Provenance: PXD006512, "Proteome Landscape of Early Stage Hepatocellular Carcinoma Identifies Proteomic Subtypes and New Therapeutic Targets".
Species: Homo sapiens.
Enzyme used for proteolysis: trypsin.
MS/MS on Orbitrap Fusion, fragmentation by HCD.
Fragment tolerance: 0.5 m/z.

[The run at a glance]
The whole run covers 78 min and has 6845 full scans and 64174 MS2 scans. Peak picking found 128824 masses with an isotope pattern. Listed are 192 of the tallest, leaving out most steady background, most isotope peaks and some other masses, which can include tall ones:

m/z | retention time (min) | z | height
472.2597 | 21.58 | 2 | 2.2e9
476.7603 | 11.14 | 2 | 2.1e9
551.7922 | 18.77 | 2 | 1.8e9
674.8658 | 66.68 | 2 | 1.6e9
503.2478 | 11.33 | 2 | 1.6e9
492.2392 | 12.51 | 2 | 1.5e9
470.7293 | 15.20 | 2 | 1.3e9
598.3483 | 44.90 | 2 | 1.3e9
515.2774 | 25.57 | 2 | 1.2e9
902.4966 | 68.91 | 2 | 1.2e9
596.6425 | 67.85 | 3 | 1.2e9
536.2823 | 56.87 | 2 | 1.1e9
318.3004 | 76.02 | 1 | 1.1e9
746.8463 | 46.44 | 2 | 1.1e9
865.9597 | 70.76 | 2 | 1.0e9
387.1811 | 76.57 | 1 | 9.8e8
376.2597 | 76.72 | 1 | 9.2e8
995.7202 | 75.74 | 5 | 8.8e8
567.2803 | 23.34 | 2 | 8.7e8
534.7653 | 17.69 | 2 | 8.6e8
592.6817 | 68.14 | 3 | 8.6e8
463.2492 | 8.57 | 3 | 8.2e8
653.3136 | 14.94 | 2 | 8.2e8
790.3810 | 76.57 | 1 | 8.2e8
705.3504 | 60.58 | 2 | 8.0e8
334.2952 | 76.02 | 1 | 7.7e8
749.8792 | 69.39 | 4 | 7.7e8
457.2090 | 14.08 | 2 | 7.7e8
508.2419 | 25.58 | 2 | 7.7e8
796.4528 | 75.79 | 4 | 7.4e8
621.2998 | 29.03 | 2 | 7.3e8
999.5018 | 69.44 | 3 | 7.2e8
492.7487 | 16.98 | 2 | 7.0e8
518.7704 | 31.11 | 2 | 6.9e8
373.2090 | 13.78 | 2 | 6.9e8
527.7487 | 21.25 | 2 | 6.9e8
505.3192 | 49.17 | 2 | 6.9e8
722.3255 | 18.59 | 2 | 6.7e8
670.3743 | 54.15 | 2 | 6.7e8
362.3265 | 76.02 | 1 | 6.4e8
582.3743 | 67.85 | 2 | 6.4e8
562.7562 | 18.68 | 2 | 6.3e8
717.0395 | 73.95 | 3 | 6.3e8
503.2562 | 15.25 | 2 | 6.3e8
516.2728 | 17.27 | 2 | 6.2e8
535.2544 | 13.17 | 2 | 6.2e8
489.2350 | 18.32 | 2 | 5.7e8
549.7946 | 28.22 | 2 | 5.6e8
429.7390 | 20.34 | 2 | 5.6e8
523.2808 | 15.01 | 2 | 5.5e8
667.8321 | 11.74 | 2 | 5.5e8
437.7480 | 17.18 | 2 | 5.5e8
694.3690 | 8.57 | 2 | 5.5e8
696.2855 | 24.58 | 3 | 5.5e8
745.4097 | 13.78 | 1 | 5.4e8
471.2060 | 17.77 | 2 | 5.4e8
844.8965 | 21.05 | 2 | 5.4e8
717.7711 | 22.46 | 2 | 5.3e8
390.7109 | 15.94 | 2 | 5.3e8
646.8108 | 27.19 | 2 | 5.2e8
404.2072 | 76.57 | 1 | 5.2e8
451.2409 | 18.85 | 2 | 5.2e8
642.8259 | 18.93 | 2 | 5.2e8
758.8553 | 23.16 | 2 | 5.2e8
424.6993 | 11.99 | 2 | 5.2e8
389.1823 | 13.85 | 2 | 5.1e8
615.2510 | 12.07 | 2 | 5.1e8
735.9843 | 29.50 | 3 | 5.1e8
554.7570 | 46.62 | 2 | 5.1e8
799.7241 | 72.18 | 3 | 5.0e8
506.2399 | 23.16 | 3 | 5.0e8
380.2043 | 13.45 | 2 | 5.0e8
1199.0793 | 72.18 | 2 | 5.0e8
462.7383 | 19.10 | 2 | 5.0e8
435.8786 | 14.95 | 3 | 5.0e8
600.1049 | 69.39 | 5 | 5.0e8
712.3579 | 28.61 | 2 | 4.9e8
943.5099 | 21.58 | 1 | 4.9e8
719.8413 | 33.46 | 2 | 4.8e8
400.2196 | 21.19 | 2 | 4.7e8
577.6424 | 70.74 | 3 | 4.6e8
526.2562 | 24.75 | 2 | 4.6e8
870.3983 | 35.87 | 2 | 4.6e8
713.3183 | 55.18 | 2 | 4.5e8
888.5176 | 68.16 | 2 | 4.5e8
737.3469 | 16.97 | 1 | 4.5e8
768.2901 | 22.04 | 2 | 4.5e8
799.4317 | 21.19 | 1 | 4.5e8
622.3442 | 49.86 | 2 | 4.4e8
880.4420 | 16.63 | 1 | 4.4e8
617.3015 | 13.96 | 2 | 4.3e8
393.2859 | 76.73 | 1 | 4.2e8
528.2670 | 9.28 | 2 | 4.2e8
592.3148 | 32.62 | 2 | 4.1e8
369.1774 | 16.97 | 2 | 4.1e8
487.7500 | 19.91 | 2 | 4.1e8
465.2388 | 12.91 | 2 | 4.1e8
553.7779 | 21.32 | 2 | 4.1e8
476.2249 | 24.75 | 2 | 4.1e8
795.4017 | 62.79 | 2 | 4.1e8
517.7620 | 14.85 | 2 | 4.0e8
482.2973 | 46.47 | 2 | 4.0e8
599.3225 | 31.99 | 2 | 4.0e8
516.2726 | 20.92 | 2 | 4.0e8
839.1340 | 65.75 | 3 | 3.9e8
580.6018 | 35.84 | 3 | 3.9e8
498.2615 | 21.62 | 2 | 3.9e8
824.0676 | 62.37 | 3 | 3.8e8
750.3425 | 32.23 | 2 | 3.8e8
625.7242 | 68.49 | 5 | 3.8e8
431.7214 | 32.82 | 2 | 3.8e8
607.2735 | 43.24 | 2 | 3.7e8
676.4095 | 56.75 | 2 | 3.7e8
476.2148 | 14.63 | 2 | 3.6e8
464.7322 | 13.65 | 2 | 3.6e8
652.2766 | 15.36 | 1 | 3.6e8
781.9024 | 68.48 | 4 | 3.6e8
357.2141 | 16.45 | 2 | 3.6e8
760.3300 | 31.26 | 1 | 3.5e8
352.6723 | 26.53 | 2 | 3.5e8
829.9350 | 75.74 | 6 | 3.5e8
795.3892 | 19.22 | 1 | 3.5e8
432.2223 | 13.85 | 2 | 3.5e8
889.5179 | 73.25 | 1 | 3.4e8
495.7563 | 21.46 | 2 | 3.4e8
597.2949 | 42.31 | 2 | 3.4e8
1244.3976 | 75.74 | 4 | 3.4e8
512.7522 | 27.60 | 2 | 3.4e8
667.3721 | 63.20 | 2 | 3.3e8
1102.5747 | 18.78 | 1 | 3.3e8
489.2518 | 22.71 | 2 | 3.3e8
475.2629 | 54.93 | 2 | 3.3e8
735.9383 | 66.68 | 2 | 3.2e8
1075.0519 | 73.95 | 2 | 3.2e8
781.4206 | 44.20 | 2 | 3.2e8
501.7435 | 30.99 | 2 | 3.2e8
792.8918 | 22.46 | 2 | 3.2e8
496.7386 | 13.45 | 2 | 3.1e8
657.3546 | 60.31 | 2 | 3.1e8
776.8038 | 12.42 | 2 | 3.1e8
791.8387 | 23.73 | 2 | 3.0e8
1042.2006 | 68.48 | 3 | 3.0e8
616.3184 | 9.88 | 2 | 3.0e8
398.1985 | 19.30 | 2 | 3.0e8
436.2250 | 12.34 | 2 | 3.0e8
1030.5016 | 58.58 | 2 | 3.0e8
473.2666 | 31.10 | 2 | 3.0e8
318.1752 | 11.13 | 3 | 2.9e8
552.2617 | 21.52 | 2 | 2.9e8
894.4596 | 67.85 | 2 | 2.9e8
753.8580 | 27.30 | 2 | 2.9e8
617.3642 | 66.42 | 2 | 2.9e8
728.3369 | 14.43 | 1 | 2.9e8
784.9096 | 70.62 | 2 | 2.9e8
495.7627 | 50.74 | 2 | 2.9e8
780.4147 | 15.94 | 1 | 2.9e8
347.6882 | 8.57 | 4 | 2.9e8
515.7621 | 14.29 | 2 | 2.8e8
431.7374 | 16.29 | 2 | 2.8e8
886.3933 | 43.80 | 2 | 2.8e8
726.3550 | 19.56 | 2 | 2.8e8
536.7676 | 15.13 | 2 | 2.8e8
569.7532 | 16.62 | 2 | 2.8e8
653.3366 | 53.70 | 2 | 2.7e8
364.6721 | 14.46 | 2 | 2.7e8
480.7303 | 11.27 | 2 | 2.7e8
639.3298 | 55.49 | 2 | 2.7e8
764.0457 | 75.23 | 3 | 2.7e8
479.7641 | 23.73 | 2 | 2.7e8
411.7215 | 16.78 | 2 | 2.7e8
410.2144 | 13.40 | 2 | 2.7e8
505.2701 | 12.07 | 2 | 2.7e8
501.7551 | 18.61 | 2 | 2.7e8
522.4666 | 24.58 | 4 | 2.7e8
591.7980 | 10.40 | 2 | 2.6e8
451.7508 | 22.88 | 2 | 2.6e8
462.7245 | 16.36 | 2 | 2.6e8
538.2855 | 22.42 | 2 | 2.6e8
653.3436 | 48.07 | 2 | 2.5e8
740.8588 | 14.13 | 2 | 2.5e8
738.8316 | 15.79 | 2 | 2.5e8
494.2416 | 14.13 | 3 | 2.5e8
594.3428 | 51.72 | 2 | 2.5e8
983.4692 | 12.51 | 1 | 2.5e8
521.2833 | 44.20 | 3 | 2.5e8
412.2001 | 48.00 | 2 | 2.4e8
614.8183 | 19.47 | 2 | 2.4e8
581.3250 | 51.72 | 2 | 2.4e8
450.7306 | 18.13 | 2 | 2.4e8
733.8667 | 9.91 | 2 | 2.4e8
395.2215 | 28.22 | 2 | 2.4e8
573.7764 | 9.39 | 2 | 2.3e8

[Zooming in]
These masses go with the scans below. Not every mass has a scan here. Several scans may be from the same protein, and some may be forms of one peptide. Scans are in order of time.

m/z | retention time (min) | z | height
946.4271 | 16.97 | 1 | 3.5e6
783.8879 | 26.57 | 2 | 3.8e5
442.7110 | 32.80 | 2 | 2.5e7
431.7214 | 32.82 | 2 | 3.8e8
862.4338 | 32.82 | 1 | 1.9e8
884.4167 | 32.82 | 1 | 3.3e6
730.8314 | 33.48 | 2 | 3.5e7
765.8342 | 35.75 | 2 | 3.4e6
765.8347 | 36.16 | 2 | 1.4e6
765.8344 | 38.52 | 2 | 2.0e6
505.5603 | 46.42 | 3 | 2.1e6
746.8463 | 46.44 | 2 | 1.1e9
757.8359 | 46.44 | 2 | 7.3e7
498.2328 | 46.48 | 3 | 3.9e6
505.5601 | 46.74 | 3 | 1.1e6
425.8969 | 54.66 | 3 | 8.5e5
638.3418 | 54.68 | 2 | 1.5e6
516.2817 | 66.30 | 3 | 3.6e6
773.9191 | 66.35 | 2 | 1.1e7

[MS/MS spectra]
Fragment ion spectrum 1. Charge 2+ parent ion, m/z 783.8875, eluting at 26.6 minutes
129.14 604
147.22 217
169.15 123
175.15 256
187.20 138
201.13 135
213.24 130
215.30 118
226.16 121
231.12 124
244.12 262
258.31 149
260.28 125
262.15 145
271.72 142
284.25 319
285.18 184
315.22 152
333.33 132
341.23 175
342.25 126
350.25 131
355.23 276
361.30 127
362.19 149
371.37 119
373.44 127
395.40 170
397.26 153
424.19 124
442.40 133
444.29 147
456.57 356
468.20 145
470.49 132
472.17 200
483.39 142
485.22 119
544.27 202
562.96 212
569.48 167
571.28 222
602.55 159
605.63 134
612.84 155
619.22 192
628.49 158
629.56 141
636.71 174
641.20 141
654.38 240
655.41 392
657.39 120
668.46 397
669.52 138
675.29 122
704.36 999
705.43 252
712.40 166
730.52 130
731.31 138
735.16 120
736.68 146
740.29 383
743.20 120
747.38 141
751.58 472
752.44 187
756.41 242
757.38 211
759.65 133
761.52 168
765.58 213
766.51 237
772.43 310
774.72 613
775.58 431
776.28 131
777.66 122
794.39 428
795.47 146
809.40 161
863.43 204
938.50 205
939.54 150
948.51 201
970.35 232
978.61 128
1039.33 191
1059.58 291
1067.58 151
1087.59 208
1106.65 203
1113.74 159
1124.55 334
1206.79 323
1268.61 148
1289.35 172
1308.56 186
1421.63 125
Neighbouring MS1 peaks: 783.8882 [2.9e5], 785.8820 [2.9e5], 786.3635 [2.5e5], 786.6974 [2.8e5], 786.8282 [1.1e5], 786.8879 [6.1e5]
Likeliest peptide: KGLNSESMTEETLK (secure)
What each peak is: y1 = 147.22, y2 = 260.28, y3 = 361.30, y5 = 619.22, y8 = 938.50, y9 = 1067.58, y11 = 1268.61, b9 = 948.51, y1-H2O = 129.14, y13-NH3 = 1421.63, b2-NH3 = 169.15, b5-NH3 = 483.39, p-H2O++ = 774.72, y8 13C = 939.54

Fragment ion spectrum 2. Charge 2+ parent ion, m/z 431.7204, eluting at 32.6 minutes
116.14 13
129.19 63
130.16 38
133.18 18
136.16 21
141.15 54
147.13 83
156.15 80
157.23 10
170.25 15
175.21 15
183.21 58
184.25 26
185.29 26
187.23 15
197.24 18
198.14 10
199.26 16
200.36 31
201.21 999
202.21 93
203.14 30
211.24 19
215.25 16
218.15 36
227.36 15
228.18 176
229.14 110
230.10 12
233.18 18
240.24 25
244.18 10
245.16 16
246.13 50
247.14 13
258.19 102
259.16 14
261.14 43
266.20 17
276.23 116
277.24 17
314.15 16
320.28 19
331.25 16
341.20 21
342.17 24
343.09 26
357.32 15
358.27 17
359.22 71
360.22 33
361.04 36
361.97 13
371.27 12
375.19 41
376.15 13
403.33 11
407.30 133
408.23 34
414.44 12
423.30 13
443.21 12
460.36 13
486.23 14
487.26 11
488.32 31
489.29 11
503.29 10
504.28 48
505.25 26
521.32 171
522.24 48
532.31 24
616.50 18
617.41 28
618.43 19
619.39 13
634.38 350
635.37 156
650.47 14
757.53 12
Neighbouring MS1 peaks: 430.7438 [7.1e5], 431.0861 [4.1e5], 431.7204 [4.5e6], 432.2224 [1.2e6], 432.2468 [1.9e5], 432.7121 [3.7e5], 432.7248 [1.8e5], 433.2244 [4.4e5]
Likeliest peptide: DILNMEK (secure)
What each peak is: y1 = 147.13, y2 = 276.23, y3 = 407.30, y4 = 521.32, y4++ = 261.14, y5 = 634.38, b2 = 229.14, b3 = 342.17, y1-H2O = 129.19, y2-H2O = 258.19, y4-NH3 = 504.28, y5-NH3 = 617.41, a2 = 201.21, y3 13C = 408.23, y4 13C = 522.24, y5 13C = 635.37

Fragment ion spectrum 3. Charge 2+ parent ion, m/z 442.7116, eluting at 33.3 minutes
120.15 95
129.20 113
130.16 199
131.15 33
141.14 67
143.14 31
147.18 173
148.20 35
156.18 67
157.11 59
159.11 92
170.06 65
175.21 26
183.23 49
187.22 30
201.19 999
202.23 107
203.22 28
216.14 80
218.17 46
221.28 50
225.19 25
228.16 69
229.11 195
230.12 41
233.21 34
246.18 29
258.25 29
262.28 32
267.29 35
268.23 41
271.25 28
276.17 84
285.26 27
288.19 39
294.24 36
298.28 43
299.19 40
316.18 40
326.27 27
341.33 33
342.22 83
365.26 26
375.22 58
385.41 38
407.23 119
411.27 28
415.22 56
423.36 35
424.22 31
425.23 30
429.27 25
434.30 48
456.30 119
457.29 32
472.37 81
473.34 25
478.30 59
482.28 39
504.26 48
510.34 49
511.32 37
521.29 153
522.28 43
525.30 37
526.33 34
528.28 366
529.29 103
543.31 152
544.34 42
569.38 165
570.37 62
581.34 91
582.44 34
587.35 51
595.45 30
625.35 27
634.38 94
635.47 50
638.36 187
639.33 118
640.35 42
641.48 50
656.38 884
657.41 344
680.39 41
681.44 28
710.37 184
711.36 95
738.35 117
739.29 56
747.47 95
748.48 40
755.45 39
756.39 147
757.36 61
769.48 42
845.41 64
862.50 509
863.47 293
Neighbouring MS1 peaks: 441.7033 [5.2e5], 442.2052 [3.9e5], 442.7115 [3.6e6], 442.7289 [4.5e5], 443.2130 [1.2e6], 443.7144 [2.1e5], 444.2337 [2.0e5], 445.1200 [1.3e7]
Relative to scan 2, this peptide measures about 21.98 Da heavier. Shared peaks include scan 2's b2, b3 and y1. Shifted by that mass: that scan's y2 to 298.28, y3 to 429.27, y4 to 543.31, y5 to 656.38.
Likeliest peptide: DILNMEK with a sodium ion in place of a proton (+21.982 Da); the site is not settled (probable)
What each peak is: y1 = 147.18, y2 = 298.28, y3 = 429.27, y4 = 543.31, y5 = 656.38, y6 = 769.48, b2 = 229.11, b3 = 342.22, b4 = 456.30, b5 = 587.35, b6 = 738.35, y1-H2O = 129.20, y1-NH3 = 130.16, y4-H2O = 525.30, y5-H2O = 638.36, b5-H2O = 569.38, a2 = 201.19, a6 = 710.37, b4 13C = 457.29, y4 13C = 544.34, y5 13C = 657.41, b6 13C = 739.29

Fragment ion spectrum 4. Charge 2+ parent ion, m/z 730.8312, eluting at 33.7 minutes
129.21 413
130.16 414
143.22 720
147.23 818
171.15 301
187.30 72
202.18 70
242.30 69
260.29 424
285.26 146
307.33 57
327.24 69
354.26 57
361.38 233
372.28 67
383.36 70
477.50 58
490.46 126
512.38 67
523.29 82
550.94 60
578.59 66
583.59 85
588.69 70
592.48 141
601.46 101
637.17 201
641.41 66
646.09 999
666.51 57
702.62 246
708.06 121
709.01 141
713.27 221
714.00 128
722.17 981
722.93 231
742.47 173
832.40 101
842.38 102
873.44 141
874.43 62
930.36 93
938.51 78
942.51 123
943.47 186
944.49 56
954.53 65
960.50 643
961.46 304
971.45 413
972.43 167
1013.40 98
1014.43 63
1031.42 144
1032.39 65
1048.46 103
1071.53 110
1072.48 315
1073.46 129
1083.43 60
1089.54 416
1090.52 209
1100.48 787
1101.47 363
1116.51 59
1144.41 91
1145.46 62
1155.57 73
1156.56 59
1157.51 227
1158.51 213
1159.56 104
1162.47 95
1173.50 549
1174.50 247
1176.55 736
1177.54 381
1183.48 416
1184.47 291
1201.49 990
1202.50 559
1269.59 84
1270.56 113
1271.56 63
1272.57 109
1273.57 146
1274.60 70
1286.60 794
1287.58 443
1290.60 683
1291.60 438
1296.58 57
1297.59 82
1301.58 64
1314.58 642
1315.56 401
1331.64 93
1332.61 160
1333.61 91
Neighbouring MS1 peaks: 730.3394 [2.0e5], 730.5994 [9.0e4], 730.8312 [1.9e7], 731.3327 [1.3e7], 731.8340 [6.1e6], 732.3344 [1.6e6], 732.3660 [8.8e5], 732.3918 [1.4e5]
Relative to scan 1, this peptide measures about 106.11 Da lighter. Recurring here: scan 1's y1, y2 and y3.
Likeliest peptide: GLNSESMTEETLK plus a sodium ion in place of a proton (+21.982 Da), site not determined (probable)
What each peak is: y1 = 147.23, y2 = 260.29, y3 = 361.38, y4 = 490.46, y5 = 641.41, y6 = 742.47, y7 = 873.44, y8 = 960.50, y9 = 1089.54, y10 = 1176.55, y11 = 1290.60, y11++ = 646.09, y12++ = 702.62, b2 = 171.15, b3 = 285.26, b4 = 372.28, b9 = 971.45, b10 = 1100.48, b11 = 1201.49, b12 = 1314.58, y1-H2O = 129.21, y1-NH3 = 130.16, y2-H2O = 242.30, y8-H2O = 942.51, y9-H2O = 1071.53, y11-H2O = 1272.57, y11-NH3 = 1273.57, b4-H2O = 354.26, b9-NH3 = 954.53, b10-NH3 = 1083.43, b11-H2O = 1183.48, b12-H2O = 1296.58, b12-NH3 = 1297.59, a2 = 143.22, y8-NH3 or a9 = 943.47, p-H2O++ = 722.17, y7 13C = 874.43, y8 13C = 961.46, b9 13C = 972.43, y9 13C = 1090.52, b10 13C = 1101.47, y10 13C = 1177.54, b11 13C = 1202.50, y11-NH3 13C = 1274.60, y11 13C = 1291.60, b12 13C = 1315.56

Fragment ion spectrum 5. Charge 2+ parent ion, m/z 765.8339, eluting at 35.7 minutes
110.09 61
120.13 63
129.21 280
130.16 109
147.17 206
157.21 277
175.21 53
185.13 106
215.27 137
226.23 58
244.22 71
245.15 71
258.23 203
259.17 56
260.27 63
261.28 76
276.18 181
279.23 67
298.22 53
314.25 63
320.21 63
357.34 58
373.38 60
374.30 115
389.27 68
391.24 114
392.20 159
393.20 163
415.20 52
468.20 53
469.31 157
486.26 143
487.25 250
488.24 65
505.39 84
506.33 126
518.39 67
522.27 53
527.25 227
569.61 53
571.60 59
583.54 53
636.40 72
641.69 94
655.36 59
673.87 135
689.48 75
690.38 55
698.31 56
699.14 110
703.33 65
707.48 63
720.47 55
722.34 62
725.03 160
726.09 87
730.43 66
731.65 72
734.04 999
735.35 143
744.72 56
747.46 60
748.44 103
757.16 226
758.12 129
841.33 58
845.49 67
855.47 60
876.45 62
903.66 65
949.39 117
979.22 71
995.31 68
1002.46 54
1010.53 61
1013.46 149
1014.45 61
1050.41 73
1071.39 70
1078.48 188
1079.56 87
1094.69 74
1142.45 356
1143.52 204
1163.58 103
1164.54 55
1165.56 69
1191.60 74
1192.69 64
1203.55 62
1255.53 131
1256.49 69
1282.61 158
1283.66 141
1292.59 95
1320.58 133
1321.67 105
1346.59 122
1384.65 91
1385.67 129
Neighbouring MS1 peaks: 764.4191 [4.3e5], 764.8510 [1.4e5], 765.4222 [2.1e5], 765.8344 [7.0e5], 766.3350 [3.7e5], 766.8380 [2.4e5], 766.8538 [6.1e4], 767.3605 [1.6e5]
Likeliest peptide: AIDDNM[Oxidation]SLDEIEK and a sodium ion in place of a proton (+21.982 Da), position not fixed by the fragments (probable)
What each peak is: y1 = 147.17, y2 = 276.18, y3 = 389.27, y4 = 518.39, y5 = 655.36, y7 = 855.47, y8 = 1002.46, y11 = 1346.59, y11++ = 673.87, y12++ = 730.43, b2 = 185.13, b4 = 415.20, b8 = 876.45, b9 = 1013.46, b10 = 1142.45, b11 = 1255.53, b12 = 1384.65, y1-H2O = 129.21, y2-H2O = 258.23, b9-H2O = 995.31, a2 = 157.21, a7 = 735.35, p-H2O++ = 757.16, b9 13C = 1014.45, b10 13C = 1143.52, b11 13C = 1256.49

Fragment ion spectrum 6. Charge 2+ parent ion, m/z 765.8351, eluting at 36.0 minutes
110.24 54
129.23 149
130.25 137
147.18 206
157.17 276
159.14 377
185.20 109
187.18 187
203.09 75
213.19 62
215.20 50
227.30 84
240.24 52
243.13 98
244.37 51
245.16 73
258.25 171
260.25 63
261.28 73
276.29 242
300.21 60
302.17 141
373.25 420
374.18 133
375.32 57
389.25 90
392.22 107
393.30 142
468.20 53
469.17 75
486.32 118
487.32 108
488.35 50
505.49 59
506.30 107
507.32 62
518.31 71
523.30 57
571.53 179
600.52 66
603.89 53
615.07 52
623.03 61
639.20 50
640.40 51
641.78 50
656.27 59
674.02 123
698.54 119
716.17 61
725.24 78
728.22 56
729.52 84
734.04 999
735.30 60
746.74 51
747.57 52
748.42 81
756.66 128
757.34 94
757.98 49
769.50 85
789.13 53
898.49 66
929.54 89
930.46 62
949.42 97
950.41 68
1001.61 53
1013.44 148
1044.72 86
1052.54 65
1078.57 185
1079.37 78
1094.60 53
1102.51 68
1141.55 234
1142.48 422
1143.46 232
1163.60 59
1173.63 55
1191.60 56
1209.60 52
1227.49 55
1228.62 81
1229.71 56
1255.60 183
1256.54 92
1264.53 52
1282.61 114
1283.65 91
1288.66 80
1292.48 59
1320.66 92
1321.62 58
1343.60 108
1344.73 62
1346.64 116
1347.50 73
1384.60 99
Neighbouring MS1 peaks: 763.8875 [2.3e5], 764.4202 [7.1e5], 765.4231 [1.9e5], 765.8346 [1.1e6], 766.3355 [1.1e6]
The same precursor as scan 5 and at about the same time. A modification may sit on another residue here, which would move the fragments between the two sites. The peaks in common include scan 5's b11, b12, y1, y2, y3, y4, y11 and y11++.
Likeliest peptide: AIDDNM[Oxidation]SLDEIEK plus a sodium ion in place of a proton (+21.982 Da), site not determined (probable)
What each peak is: y1 = 147.18, y2 = 276.29, y3 = 389.25, y4 = 518.31, y6++ = 373.25, y9 = 1094.60, y11 = 1346.64, y11++ = 674.02, b2 = 185.20, b3 = 300.21, b8 = 898.49, b9 = 1013.44, b10 = 1142.48, b11 = 1255.60, b12 = 1384.60, y1-H2O = 129.23, y2-H2O = 258.25, y6-NH3 = 729.52, a2 = 157.17, a5 = 523.30, b10 13C = 1143.46, b11 13C = 1256.54, y11 13C = 1347.50

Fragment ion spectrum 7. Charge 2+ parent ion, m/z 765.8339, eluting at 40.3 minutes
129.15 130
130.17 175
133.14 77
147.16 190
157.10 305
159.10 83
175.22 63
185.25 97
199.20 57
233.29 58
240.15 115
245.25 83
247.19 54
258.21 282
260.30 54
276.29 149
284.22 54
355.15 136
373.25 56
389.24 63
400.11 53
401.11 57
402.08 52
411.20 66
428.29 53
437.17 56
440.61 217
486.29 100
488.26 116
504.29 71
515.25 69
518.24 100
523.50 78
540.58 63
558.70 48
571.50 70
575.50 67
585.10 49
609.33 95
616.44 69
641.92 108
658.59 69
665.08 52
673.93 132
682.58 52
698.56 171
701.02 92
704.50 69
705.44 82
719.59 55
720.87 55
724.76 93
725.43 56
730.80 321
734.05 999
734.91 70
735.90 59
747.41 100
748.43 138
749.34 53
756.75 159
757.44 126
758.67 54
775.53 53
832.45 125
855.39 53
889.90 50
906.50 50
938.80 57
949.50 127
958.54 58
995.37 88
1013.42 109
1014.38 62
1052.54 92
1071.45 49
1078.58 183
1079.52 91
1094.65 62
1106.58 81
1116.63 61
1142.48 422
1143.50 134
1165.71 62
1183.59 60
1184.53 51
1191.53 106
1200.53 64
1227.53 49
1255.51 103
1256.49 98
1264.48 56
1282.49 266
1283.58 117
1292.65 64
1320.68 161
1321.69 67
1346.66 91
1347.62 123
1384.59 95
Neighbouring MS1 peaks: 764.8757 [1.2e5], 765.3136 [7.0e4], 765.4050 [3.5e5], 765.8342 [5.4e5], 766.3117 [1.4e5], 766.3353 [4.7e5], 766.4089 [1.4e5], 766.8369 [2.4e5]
The same precursor as scan 5, but 5 min later. A modification may sit on another residue here, which would move the fragments between the two sites. Shared peaks include scan 5's b12, y1, y2, y3, y4, y11, y11++ and y12++.
Likeliest peptide: AIDDNM[Oxidation]SLDEIEK with a sodium ion in place of a proton (+21.982 Da) (unlocalised) (probable)
What each peak is: y1 = 147.16, y2 = 276.29, y3 = 389.24, y4 = 518.24, y9 = 1094.65, y11 = 1346.66, y11++ = 673.93, y12++ = 730.80, b2 = 185.25, b4 = 437.17, b6 = 698.56, b9 = 1013.42, b10 = 1142.48, b11 = 1255.51, b12 = 1384.59, y1-H2O = 129.15, y1-NH3 = 130.17, y2-H2O = 258.21, y5-NH3 = 616.44, y10-H2O = 1191.53, b9-H2O = 995.37, a2 = 157.10, p-H2O++ = 756.75, b9 13C = 1014.38, b10 13C = 1143.50, b11 13C = 1256.49

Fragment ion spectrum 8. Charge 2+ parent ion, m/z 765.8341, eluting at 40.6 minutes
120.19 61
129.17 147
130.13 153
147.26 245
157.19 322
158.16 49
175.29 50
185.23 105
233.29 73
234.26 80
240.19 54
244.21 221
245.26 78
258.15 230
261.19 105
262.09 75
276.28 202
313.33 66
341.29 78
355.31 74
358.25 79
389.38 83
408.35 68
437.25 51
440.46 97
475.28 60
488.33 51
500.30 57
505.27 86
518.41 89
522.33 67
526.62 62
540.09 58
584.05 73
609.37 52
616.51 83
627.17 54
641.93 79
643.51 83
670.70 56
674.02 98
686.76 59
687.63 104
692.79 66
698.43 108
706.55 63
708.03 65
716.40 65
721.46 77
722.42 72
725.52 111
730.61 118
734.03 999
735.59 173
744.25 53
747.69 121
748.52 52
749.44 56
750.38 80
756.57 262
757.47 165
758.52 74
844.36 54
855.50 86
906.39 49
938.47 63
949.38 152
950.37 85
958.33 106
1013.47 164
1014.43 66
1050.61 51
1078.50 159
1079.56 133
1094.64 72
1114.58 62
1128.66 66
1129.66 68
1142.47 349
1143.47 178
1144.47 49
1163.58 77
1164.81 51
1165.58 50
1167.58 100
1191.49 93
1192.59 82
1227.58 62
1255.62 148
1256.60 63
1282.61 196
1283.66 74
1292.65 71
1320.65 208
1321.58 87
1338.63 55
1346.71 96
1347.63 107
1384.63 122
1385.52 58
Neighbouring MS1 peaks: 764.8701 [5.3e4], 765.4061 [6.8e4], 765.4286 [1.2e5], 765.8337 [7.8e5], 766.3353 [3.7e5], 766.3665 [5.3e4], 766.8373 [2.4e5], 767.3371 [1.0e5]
Same precursor as scan 5, but 5 min later. A modification may sit on another residue here, which would move the fragments between the two sites. Recurring here: that scan's b12, y1, y2, y3, y4, y11, y11++ and y12++.
Likeliest peptide: AIDDNM[Oxidation]SLDEIEK with a sodium ion in place of a proton (+21.982 Da); the site is not settled (probable)
What each peak is: y1 = 147.26, y2 = 276.28, y3 = 389.38, y4 = 518.41, y9 = 1094.64, y10++ = 616.51, y11 = 1346.71, y11++ = 674.02, y12++ = 730.61, b2 = 185.23, b4 = 437.25, b6 = 698.43, b9 = 1013.47, b10 = 1142.47, b11 = 1255.62, b12 = 1384.63, y1-H2O = 129.17, y1-NH3 = 130.13, y2-H2O = 258.15, y4-H2O = 500.30, a2 = 157.19, a11 = 1227.58, b9 13C = 1014.43, b10 13C = 1143.47, b11 13C = 1256.60, b12 13C = 1385.52

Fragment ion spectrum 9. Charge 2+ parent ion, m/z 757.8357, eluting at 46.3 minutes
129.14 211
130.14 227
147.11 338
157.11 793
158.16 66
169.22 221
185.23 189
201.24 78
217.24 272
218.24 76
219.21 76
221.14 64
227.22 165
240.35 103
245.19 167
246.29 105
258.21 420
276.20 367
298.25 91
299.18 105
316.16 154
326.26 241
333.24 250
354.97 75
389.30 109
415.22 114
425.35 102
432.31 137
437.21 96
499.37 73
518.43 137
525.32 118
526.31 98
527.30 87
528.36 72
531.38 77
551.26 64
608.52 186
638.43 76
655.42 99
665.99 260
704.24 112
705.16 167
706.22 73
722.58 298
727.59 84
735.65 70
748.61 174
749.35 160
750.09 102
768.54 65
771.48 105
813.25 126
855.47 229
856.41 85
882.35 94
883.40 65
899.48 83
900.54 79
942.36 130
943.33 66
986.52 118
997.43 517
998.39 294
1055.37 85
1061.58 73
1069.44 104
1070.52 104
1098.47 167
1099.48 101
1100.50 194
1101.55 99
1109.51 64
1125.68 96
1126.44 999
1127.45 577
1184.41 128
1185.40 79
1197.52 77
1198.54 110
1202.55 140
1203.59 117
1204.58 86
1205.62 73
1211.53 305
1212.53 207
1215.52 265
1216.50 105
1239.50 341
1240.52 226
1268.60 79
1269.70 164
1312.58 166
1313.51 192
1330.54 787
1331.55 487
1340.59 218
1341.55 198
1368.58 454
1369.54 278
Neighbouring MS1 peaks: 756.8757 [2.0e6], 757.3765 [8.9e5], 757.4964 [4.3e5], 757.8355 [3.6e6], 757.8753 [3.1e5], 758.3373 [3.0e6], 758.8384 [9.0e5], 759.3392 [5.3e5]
Against scan 5, this peptide measures about 16.00 Da lighter. Recurring here: scan 5's b2, b4, y1, y2, y3, y4, y5 and y7. Shifted by that mass: scan 5's b9 to 997.43, b10 to 1126.44, b11 to 1239.50, b12 to 1368.58, y8 to 986.52.
Likeliest peptide: AIDDNMSLDEIEK + a sodium ion in place of a proton (+21.982 Da) (site open) (probable)
What each peak is: y1 = 147.11, y2 = 276.20, y3 = 389.30, y4 = 518.43, y5 = 655.42, y7 = 855.47, y8 = 986.52, y9 = 1100.50, y10 = 1215.52, y10++ = 608.52, y11 = 1330.54, y11++ = 665.99, y12++ = 722.58, b2 = 185.23, b4 = 415.22, b9 = 997.43, b10 = 1126.44, b11 = 1239.50, b12 = 1368.58, y1-H2O = 129.14, y1-NH3 = 130.14, y10-H2O = 1197.52, y10-NH3 = 1198.54, y11-H2O = 1312.58, y11-NH3 = 1313.51, b10-NH3 = 1109.51, a2 = 157.11, a10 = 1098.47, a12 = 1340.59, y7 13C = 856.41, b9 13C = 998.39, y9 13C = 1101.55, b10 13C = 1127.45, y10 13C = 1216.50, b11 13C = 1240.52, y11 13C = 1331.55, b12 13C = 1369.54

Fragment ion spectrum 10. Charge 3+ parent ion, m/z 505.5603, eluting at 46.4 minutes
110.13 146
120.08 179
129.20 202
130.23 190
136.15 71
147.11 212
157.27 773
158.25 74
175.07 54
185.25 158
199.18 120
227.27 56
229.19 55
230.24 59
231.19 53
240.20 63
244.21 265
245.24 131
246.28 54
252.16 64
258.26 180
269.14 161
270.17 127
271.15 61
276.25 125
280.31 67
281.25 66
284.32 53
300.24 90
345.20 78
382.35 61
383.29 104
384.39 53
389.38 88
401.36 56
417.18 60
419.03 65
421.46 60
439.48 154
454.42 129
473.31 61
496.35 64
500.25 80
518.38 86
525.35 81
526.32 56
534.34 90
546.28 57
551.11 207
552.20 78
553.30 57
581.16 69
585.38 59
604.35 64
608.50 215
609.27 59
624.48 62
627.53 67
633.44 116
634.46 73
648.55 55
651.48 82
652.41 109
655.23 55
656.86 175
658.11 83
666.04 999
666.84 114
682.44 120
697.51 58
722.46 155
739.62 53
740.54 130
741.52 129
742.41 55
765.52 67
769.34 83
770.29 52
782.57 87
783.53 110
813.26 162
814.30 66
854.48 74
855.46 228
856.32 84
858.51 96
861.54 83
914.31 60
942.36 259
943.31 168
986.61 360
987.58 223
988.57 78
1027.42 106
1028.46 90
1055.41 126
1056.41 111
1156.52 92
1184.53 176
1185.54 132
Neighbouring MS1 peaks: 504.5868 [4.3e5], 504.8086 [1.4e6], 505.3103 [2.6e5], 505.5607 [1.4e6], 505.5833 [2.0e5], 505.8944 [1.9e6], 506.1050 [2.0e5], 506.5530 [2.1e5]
The same neutral mass as scan 9, in a different charge state and at about the same time. A modification may sit on another residue here, which would move the fragments between the two sites. The peaks in common include that scan's y2, y3, y5, y7, y8, y10++, y11++ and y12++.
Likeliest peptide: AIDDNMSLDEIEK plus a sodium ion in place of a proton (+21.982 Da), site not determined (probable)
What each peak is: y1 = 147.11, y2 = 276.25, y3 = 389.38, y5 = 655.23, y7 = 855.46, y8 = 986.61, y9++ = 551.11, y10++ = 608.50, y11++ = 666.04, y12++ = 722.46, b2 = 185.25, b3 = 300.24, y1-H2O = 129.20, y2-H2O = 258.26, a2 = 157.27, y7 13C = 856.32, y8 13C = 987.58

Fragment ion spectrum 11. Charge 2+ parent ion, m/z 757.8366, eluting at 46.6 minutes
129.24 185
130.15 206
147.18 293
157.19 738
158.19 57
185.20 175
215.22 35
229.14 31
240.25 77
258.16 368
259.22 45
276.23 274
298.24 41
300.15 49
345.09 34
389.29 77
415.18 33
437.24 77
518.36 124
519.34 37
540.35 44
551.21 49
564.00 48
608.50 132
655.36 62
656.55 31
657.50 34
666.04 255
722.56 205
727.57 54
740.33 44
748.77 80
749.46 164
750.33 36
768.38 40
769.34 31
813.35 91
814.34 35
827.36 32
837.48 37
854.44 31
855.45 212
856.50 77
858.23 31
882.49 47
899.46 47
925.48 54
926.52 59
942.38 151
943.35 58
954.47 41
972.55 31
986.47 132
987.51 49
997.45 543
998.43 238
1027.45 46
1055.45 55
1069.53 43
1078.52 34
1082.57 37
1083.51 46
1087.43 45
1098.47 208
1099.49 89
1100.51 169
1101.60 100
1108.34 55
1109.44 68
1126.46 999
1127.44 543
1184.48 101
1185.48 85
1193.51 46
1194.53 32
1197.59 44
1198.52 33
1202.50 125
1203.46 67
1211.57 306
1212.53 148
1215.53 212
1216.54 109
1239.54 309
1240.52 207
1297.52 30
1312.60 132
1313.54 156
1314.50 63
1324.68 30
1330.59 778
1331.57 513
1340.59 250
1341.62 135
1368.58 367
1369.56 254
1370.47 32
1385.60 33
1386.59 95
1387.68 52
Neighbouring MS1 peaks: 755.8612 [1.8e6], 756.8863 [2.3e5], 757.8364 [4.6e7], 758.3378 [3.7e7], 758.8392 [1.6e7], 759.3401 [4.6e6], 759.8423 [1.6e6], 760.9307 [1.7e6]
Same neutral mass as scan 10, at another charge and at about the same time. A modification may sit on another residue here, which would move the fragments between the two sites. Shared peaks include that scan's y2, y3, y5, y7, y8, y10++, y11++ and y12++.
Likeliest peptide: AIDDNMSLDEIEK and a sodium ion in place of a proton (+21.982 Da), position not fixed by the fragments (probable)
What each peak is: y1 = 147.18, y2 = 276.23, y3 = 389.29, y4 = 518.36, y5 = 655.36, y6 = 768.38, y7 = 855.45, y8 = 986.47, y9 = 1100.51, y10 = 1215.53, y10++ = 608.50, y11 = 1330.59, y11++ = 666.04, y12++ = 722.56, b2 = 185.20, b3 = 300.15, b4 = 415.18, b9 = 997.45, b10 = 1126.46, b11 = 1239.54, b12 = 1368.58, y1-NH3 = 130.15, y2-H2O = 258.16, y7-H2O = 837.48, y9-H2O = 1082.57, y9-NH3 = 1083.51, y10-H2O = 1197.59, y11-H2O = 1312.60, y11-NH3 = 1313.54, b10-NH3 = 1109.44, a2 = 157.19, a10 = 1098.47, a11 = 1211.57, a12 = 1340.59, y4 13C = 519.34, y5 13C = 656.55, y7 13C = 856.50, y8 13C = 987.51, b9 13C = 998.43, y9 13C = 1101.60, b10 13C = 1127.44, y10 13C = 1216.54, b11 13C = 1240.52, y11-NH3 13C = 1314.50, y11 13C = 1331.57, b12 13C = 1369.56

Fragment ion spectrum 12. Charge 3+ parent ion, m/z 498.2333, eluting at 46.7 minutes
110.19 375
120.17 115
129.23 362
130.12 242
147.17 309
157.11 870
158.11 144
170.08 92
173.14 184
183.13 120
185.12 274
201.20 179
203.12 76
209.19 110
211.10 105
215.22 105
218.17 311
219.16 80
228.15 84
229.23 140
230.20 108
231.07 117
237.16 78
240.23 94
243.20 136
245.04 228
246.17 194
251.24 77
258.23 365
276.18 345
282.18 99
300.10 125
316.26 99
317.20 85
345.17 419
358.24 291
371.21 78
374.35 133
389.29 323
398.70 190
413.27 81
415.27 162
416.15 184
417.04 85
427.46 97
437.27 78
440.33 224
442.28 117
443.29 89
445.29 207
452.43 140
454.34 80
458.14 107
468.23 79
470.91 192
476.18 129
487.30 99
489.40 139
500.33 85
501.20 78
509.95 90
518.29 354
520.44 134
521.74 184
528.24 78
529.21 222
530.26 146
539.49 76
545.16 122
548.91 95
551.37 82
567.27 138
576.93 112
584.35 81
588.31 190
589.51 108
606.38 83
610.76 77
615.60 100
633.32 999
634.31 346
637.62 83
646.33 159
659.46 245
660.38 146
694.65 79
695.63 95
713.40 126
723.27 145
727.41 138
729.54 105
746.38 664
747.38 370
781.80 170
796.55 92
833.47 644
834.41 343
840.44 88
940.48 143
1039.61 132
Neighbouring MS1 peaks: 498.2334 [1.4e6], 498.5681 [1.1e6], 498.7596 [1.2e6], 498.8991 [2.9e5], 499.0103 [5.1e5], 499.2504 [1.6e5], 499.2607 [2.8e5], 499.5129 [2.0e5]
Against scan 9, this peptide measures about 21.98 Da lighter. Recurring here: that scan's b2, b4, y1, y2, y3 and y4. Shifted by that mass: scan 9's y5 to 633.32, y7 to 833.47.
Likeliest peptide: AIDDNMSLDEIEK (secure)
What each peak is: y1 = 147.17, y2 = 276.18, y3 = 389.29, y4 = 518.29, y5 = 633.32, y6 = 746.38, y7 = 833.47, b2 = 185.12, b3 = 300.10, b4 = 415.27, b5 = 529.21, y3-H2O = 371.21, y4-H2O = 500.33, b3-H2O = 282.18, a2 = 157.11, y5 13C = 634.31, y6 13C = 747.38, y7 13C = 834.41

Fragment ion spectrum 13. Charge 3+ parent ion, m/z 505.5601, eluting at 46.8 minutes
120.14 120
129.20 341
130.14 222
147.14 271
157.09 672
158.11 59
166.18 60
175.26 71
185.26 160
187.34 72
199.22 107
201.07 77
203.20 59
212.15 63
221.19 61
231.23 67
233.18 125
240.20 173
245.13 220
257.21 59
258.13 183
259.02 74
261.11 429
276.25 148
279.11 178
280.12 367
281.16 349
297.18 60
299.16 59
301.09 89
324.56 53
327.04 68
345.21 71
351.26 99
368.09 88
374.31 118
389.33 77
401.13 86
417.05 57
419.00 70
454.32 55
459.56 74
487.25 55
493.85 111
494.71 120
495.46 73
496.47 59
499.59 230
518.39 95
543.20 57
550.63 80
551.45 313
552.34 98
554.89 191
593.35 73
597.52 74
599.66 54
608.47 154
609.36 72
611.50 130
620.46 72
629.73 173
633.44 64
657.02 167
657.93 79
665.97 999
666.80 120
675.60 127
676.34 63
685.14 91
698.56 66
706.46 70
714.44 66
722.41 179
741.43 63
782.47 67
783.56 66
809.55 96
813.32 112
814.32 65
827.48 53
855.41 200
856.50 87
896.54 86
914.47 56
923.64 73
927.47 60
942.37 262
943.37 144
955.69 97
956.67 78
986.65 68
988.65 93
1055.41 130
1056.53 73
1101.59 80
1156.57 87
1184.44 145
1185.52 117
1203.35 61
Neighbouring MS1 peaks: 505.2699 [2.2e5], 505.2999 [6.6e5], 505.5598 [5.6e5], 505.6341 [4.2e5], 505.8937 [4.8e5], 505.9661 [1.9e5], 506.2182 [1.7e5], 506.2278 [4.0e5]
The same neutral mass as scan 11, in a different charge state and at about the same time. Shared peaks include that scan's y2, y3, y4, y7, y8, y10++, y11++ and y12++.
Likeliest peptide: AIDDNMSLDEIEK with a sodium ion in place of a proton (+21.982 Da); the site is not settled (probable)
What each peak is: y1 = 147.14, y2 = 276.25, y3 = 389.33, y4 = 518.39, y7 = 855.41, y8 = 986.65, y8++ = 493.85, y10++ = 608.47, y11++ = 665.97, y12++ = 722.41, b2 = 185.26, b7++ = 374.31, b11++ = 620.46, b12++ = 685.14, y1-H2O = 129.20, y2-H2O = 258.13, y11-H2O++ = 657.02, b10-H2O++ = 554.89, b11-H2O++ = 611.50, a2 = 157.09, y7 13C = 856.50

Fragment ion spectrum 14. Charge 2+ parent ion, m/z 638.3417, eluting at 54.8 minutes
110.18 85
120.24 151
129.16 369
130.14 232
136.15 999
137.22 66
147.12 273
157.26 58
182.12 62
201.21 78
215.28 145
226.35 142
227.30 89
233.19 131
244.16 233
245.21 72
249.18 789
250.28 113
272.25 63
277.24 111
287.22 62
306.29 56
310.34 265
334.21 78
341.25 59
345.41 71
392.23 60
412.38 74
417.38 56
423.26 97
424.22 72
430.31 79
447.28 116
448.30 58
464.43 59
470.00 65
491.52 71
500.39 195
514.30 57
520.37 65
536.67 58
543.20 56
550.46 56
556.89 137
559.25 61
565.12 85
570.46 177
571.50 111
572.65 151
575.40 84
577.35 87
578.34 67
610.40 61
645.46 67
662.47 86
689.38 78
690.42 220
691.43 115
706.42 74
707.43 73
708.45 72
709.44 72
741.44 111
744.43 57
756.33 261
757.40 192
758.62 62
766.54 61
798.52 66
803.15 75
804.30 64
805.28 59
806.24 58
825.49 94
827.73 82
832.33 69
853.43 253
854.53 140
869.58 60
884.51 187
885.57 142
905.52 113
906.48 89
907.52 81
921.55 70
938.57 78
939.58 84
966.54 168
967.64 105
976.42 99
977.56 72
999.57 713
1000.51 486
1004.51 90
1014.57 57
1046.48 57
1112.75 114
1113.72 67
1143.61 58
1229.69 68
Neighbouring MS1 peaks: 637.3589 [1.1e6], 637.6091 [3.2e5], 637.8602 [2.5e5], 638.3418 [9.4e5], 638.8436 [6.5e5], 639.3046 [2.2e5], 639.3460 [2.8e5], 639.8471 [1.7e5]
Likeliest peptide: YIDKWFLYK (secure)
What each peak is: y1 = 147.12, y2 = 310.34, y3 = 423.26, y4 = 570.46, y5 = 756.33, y6 = 884.51, y7 = 999.57, y7++ = 500.39, y8 = 1112.75, b2 = 277.24, b3 = 392.23, b4 = 520.37, b5 = 706.42, b6 = 853.43, b7 = 966.54, y1-H2O = 129.16, b5-NH3 = 689.38, a2 = 249.18, a6 = 825.49, a7 = 938.57, imm(F) = 120.24, b6 13C = 854.53, b7 13C = 967.64, y7 13C = 1000.51, y8 13C = 1113.72

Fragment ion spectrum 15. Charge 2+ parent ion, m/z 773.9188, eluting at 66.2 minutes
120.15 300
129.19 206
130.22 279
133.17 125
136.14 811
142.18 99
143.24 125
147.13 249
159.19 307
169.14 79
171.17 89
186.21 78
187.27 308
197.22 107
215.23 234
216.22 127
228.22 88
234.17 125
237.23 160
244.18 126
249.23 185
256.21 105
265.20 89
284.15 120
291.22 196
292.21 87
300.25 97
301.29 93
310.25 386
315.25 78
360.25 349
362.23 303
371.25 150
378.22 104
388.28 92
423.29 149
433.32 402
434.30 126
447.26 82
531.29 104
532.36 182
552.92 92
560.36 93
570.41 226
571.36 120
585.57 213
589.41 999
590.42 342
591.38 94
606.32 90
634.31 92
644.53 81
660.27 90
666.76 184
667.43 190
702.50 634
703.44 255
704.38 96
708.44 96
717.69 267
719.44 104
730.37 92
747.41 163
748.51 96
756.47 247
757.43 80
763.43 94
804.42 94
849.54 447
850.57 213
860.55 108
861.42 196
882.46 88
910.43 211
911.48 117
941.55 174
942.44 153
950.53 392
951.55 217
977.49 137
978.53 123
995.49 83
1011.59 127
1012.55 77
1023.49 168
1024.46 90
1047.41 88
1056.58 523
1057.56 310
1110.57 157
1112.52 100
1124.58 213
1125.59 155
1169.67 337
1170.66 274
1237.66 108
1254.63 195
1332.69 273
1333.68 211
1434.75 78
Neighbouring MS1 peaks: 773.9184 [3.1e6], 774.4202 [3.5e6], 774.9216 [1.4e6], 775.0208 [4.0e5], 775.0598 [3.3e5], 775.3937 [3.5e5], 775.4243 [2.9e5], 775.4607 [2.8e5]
Compared with scan 14, this peptide measures about 271.15 Da heavier. Recurring here: that scan's y1, y2, y3, y4 and y5. Shifted by that mass: scan 14's b5 to 977.49 (b7 here), b6 to 1124.58 (b8 here), b7 to 1237.66 (b9 here).
Likeliest peptide: LTYIDK[Carbamidomethyl]WFLYK (probable)
What each peak is: y1 = 147.13, y2 = 310.25, y3 = 423.29, y4 = 570.41, y5 = 756.47, y6 = 941.55, y7 = 1056.58, y8 = 1169.67, y8++ = 585.57, y9 = 1332.69, b2 = 215.23, b3 = 378.22, b5 = 606.32, b7 = 977.49, b8 = 1124.58, b9 = 1237.66, y1-H2O = 129.19, b2-H2O = 197.22, b3-H2O = 360.25, a2 = 187.27, a6 = 763.43, imm(F) = 120.15, imm(Y) = 136.14, imm(W) = 159.19, y5 13C = 757.43, y7 13C = 1057.56, b8 13C = 1125.59, y8 13C = 1170.66, y9 13C = 1333.68

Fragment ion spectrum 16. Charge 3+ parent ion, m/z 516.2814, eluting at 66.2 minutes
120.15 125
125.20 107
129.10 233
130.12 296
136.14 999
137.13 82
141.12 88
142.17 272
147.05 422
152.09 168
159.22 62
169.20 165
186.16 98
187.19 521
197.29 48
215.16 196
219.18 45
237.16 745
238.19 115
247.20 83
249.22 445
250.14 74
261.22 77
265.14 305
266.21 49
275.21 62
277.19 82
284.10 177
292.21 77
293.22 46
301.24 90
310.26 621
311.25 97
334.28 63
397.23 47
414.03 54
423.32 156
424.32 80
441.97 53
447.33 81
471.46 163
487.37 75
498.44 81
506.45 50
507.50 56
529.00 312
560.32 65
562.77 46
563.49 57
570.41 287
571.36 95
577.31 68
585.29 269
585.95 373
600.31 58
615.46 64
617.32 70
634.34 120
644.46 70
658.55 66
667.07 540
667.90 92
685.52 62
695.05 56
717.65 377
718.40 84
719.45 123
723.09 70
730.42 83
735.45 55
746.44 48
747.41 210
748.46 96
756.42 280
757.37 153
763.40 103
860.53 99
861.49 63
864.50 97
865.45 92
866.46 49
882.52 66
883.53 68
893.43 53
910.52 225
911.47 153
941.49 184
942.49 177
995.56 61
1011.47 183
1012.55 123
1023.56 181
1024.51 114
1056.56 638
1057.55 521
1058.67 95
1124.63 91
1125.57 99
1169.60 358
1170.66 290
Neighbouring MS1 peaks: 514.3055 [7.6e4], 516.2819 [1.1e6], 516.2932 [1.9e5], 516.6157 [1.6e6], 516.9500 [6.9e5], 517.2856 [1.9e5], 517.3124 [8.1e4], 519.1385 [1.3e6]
Same neutral mass as scan 15, at another charge and at about the same time. Shared peaks include scan 15's y2, y3, y4, y5, y6, y7, y8 and y8++.
Likeliest peptide: LTYIDK[Carbamidomethyl]WFLYK (probable)
What each peak is: y1 = 147.05, y2 = 310.26, y3 = 423.32, y4 = 570.41, y5 = 756.42, y6 = 941.49, y6++ = 471.46, y7 = 1056.56, y7++ = 529.00, y8 = 1169.60, y8++ = 585.29, y9++ = 667.07, y10++ = 717.65, b2 = 215.16, b8 = 1124.63, b8++ = 562.77, y1-H2O = 129.10, y1-NH3 = 130.12, y2-H2O = 292.21, a2 = 187.19, imm(F) = 120.15, imm(Y) = 136.14, imm(W) = 159.22, y4 13C = 571.36, y5 13C = 757.37, y7 13C = 1057.55, y8 13C = 1170.66

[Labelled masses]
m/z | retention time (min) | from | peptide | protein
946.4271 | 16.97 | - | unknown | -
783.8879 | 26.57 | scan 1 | KGLNSESMTEETLK | CPS1
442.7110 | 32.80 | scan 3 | DILNMEK with a sodium ion in place of a proton (+21.982 Da); the site is not settled | CPS1
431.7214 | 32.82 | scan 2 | DILNMEK | CPS1
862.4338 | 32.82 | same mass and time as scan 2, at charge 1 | DILNMEK | CPS1
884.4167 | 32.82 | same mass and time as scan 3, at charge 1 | DILNMEK, carrying a sodium ion in place of a proton (+21.982 Da) at an undetermined site | CPS1
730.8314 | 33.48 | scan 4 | GLNSESMTEETLK and a sodium ion in place of a proton (+21.982 Da), position not fixed by the fragments | CPS1
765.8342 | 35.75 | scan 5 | AIDDNM[Oxidation]SLDEIEK plus a sodium ion in place of a proton (+21.982 Da), site not determined | CPS1
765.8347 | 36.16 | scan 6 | AIDDNM[Oxidation]SLDEIEK and a sodium ion in place of a proton (+21.982 Da), position not fixed by the fragments | CPS1
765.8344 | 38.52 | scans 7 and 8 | AIDDNM[Oxidation]SLDEIEK with a sodium ion in place of a proton (+21.982 Da); the site is not settled | CPS1
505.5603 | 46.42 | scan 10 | AIDDNMSLDEIEK and a sodium ion in place of a proton (+21.982 Da), position not fixed by the fragments | CPS1
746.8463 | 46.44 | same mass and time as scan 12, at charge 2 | AIDDNMSLDEIEK | CPS1
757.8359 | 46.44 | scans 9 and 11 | AIDDNMSLDEIEK plus a sodium ion in place of a proton (+21.982 Da), site not determined | CPS1
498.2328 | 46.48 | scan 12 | AIDDNMSLDEIEK | CPS1
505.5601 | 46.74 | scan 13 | AIDDNMSLDEIEK with a sodium ion in place of a proton (+21.982 Da); the site is not settled | CPS1
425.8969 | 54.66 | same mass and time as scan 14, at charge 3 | YIDKWFLYK | CPS1
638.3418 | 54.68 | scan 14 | YIDKWFLYK | CPS1
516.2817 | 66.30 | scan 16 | LTYIDK[Carbamidomethyl]WFLYK | CPS1
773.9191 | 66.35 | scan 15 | LTYIDK[Carbamidomethyl]WFLYK | CPS1

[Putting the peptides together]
- Scans 1, 2, 3, 4, 5, 6, 7, 8, 9, 10, 11, 12, 13, 14, 15 and 16: 6 peptides of Carbamoyl-phosphate synthase [ammonia], mitochondrial (CPS1, P31327). These scans cover residues 857-880, 883-889 and 892-905 of its 1500 residues.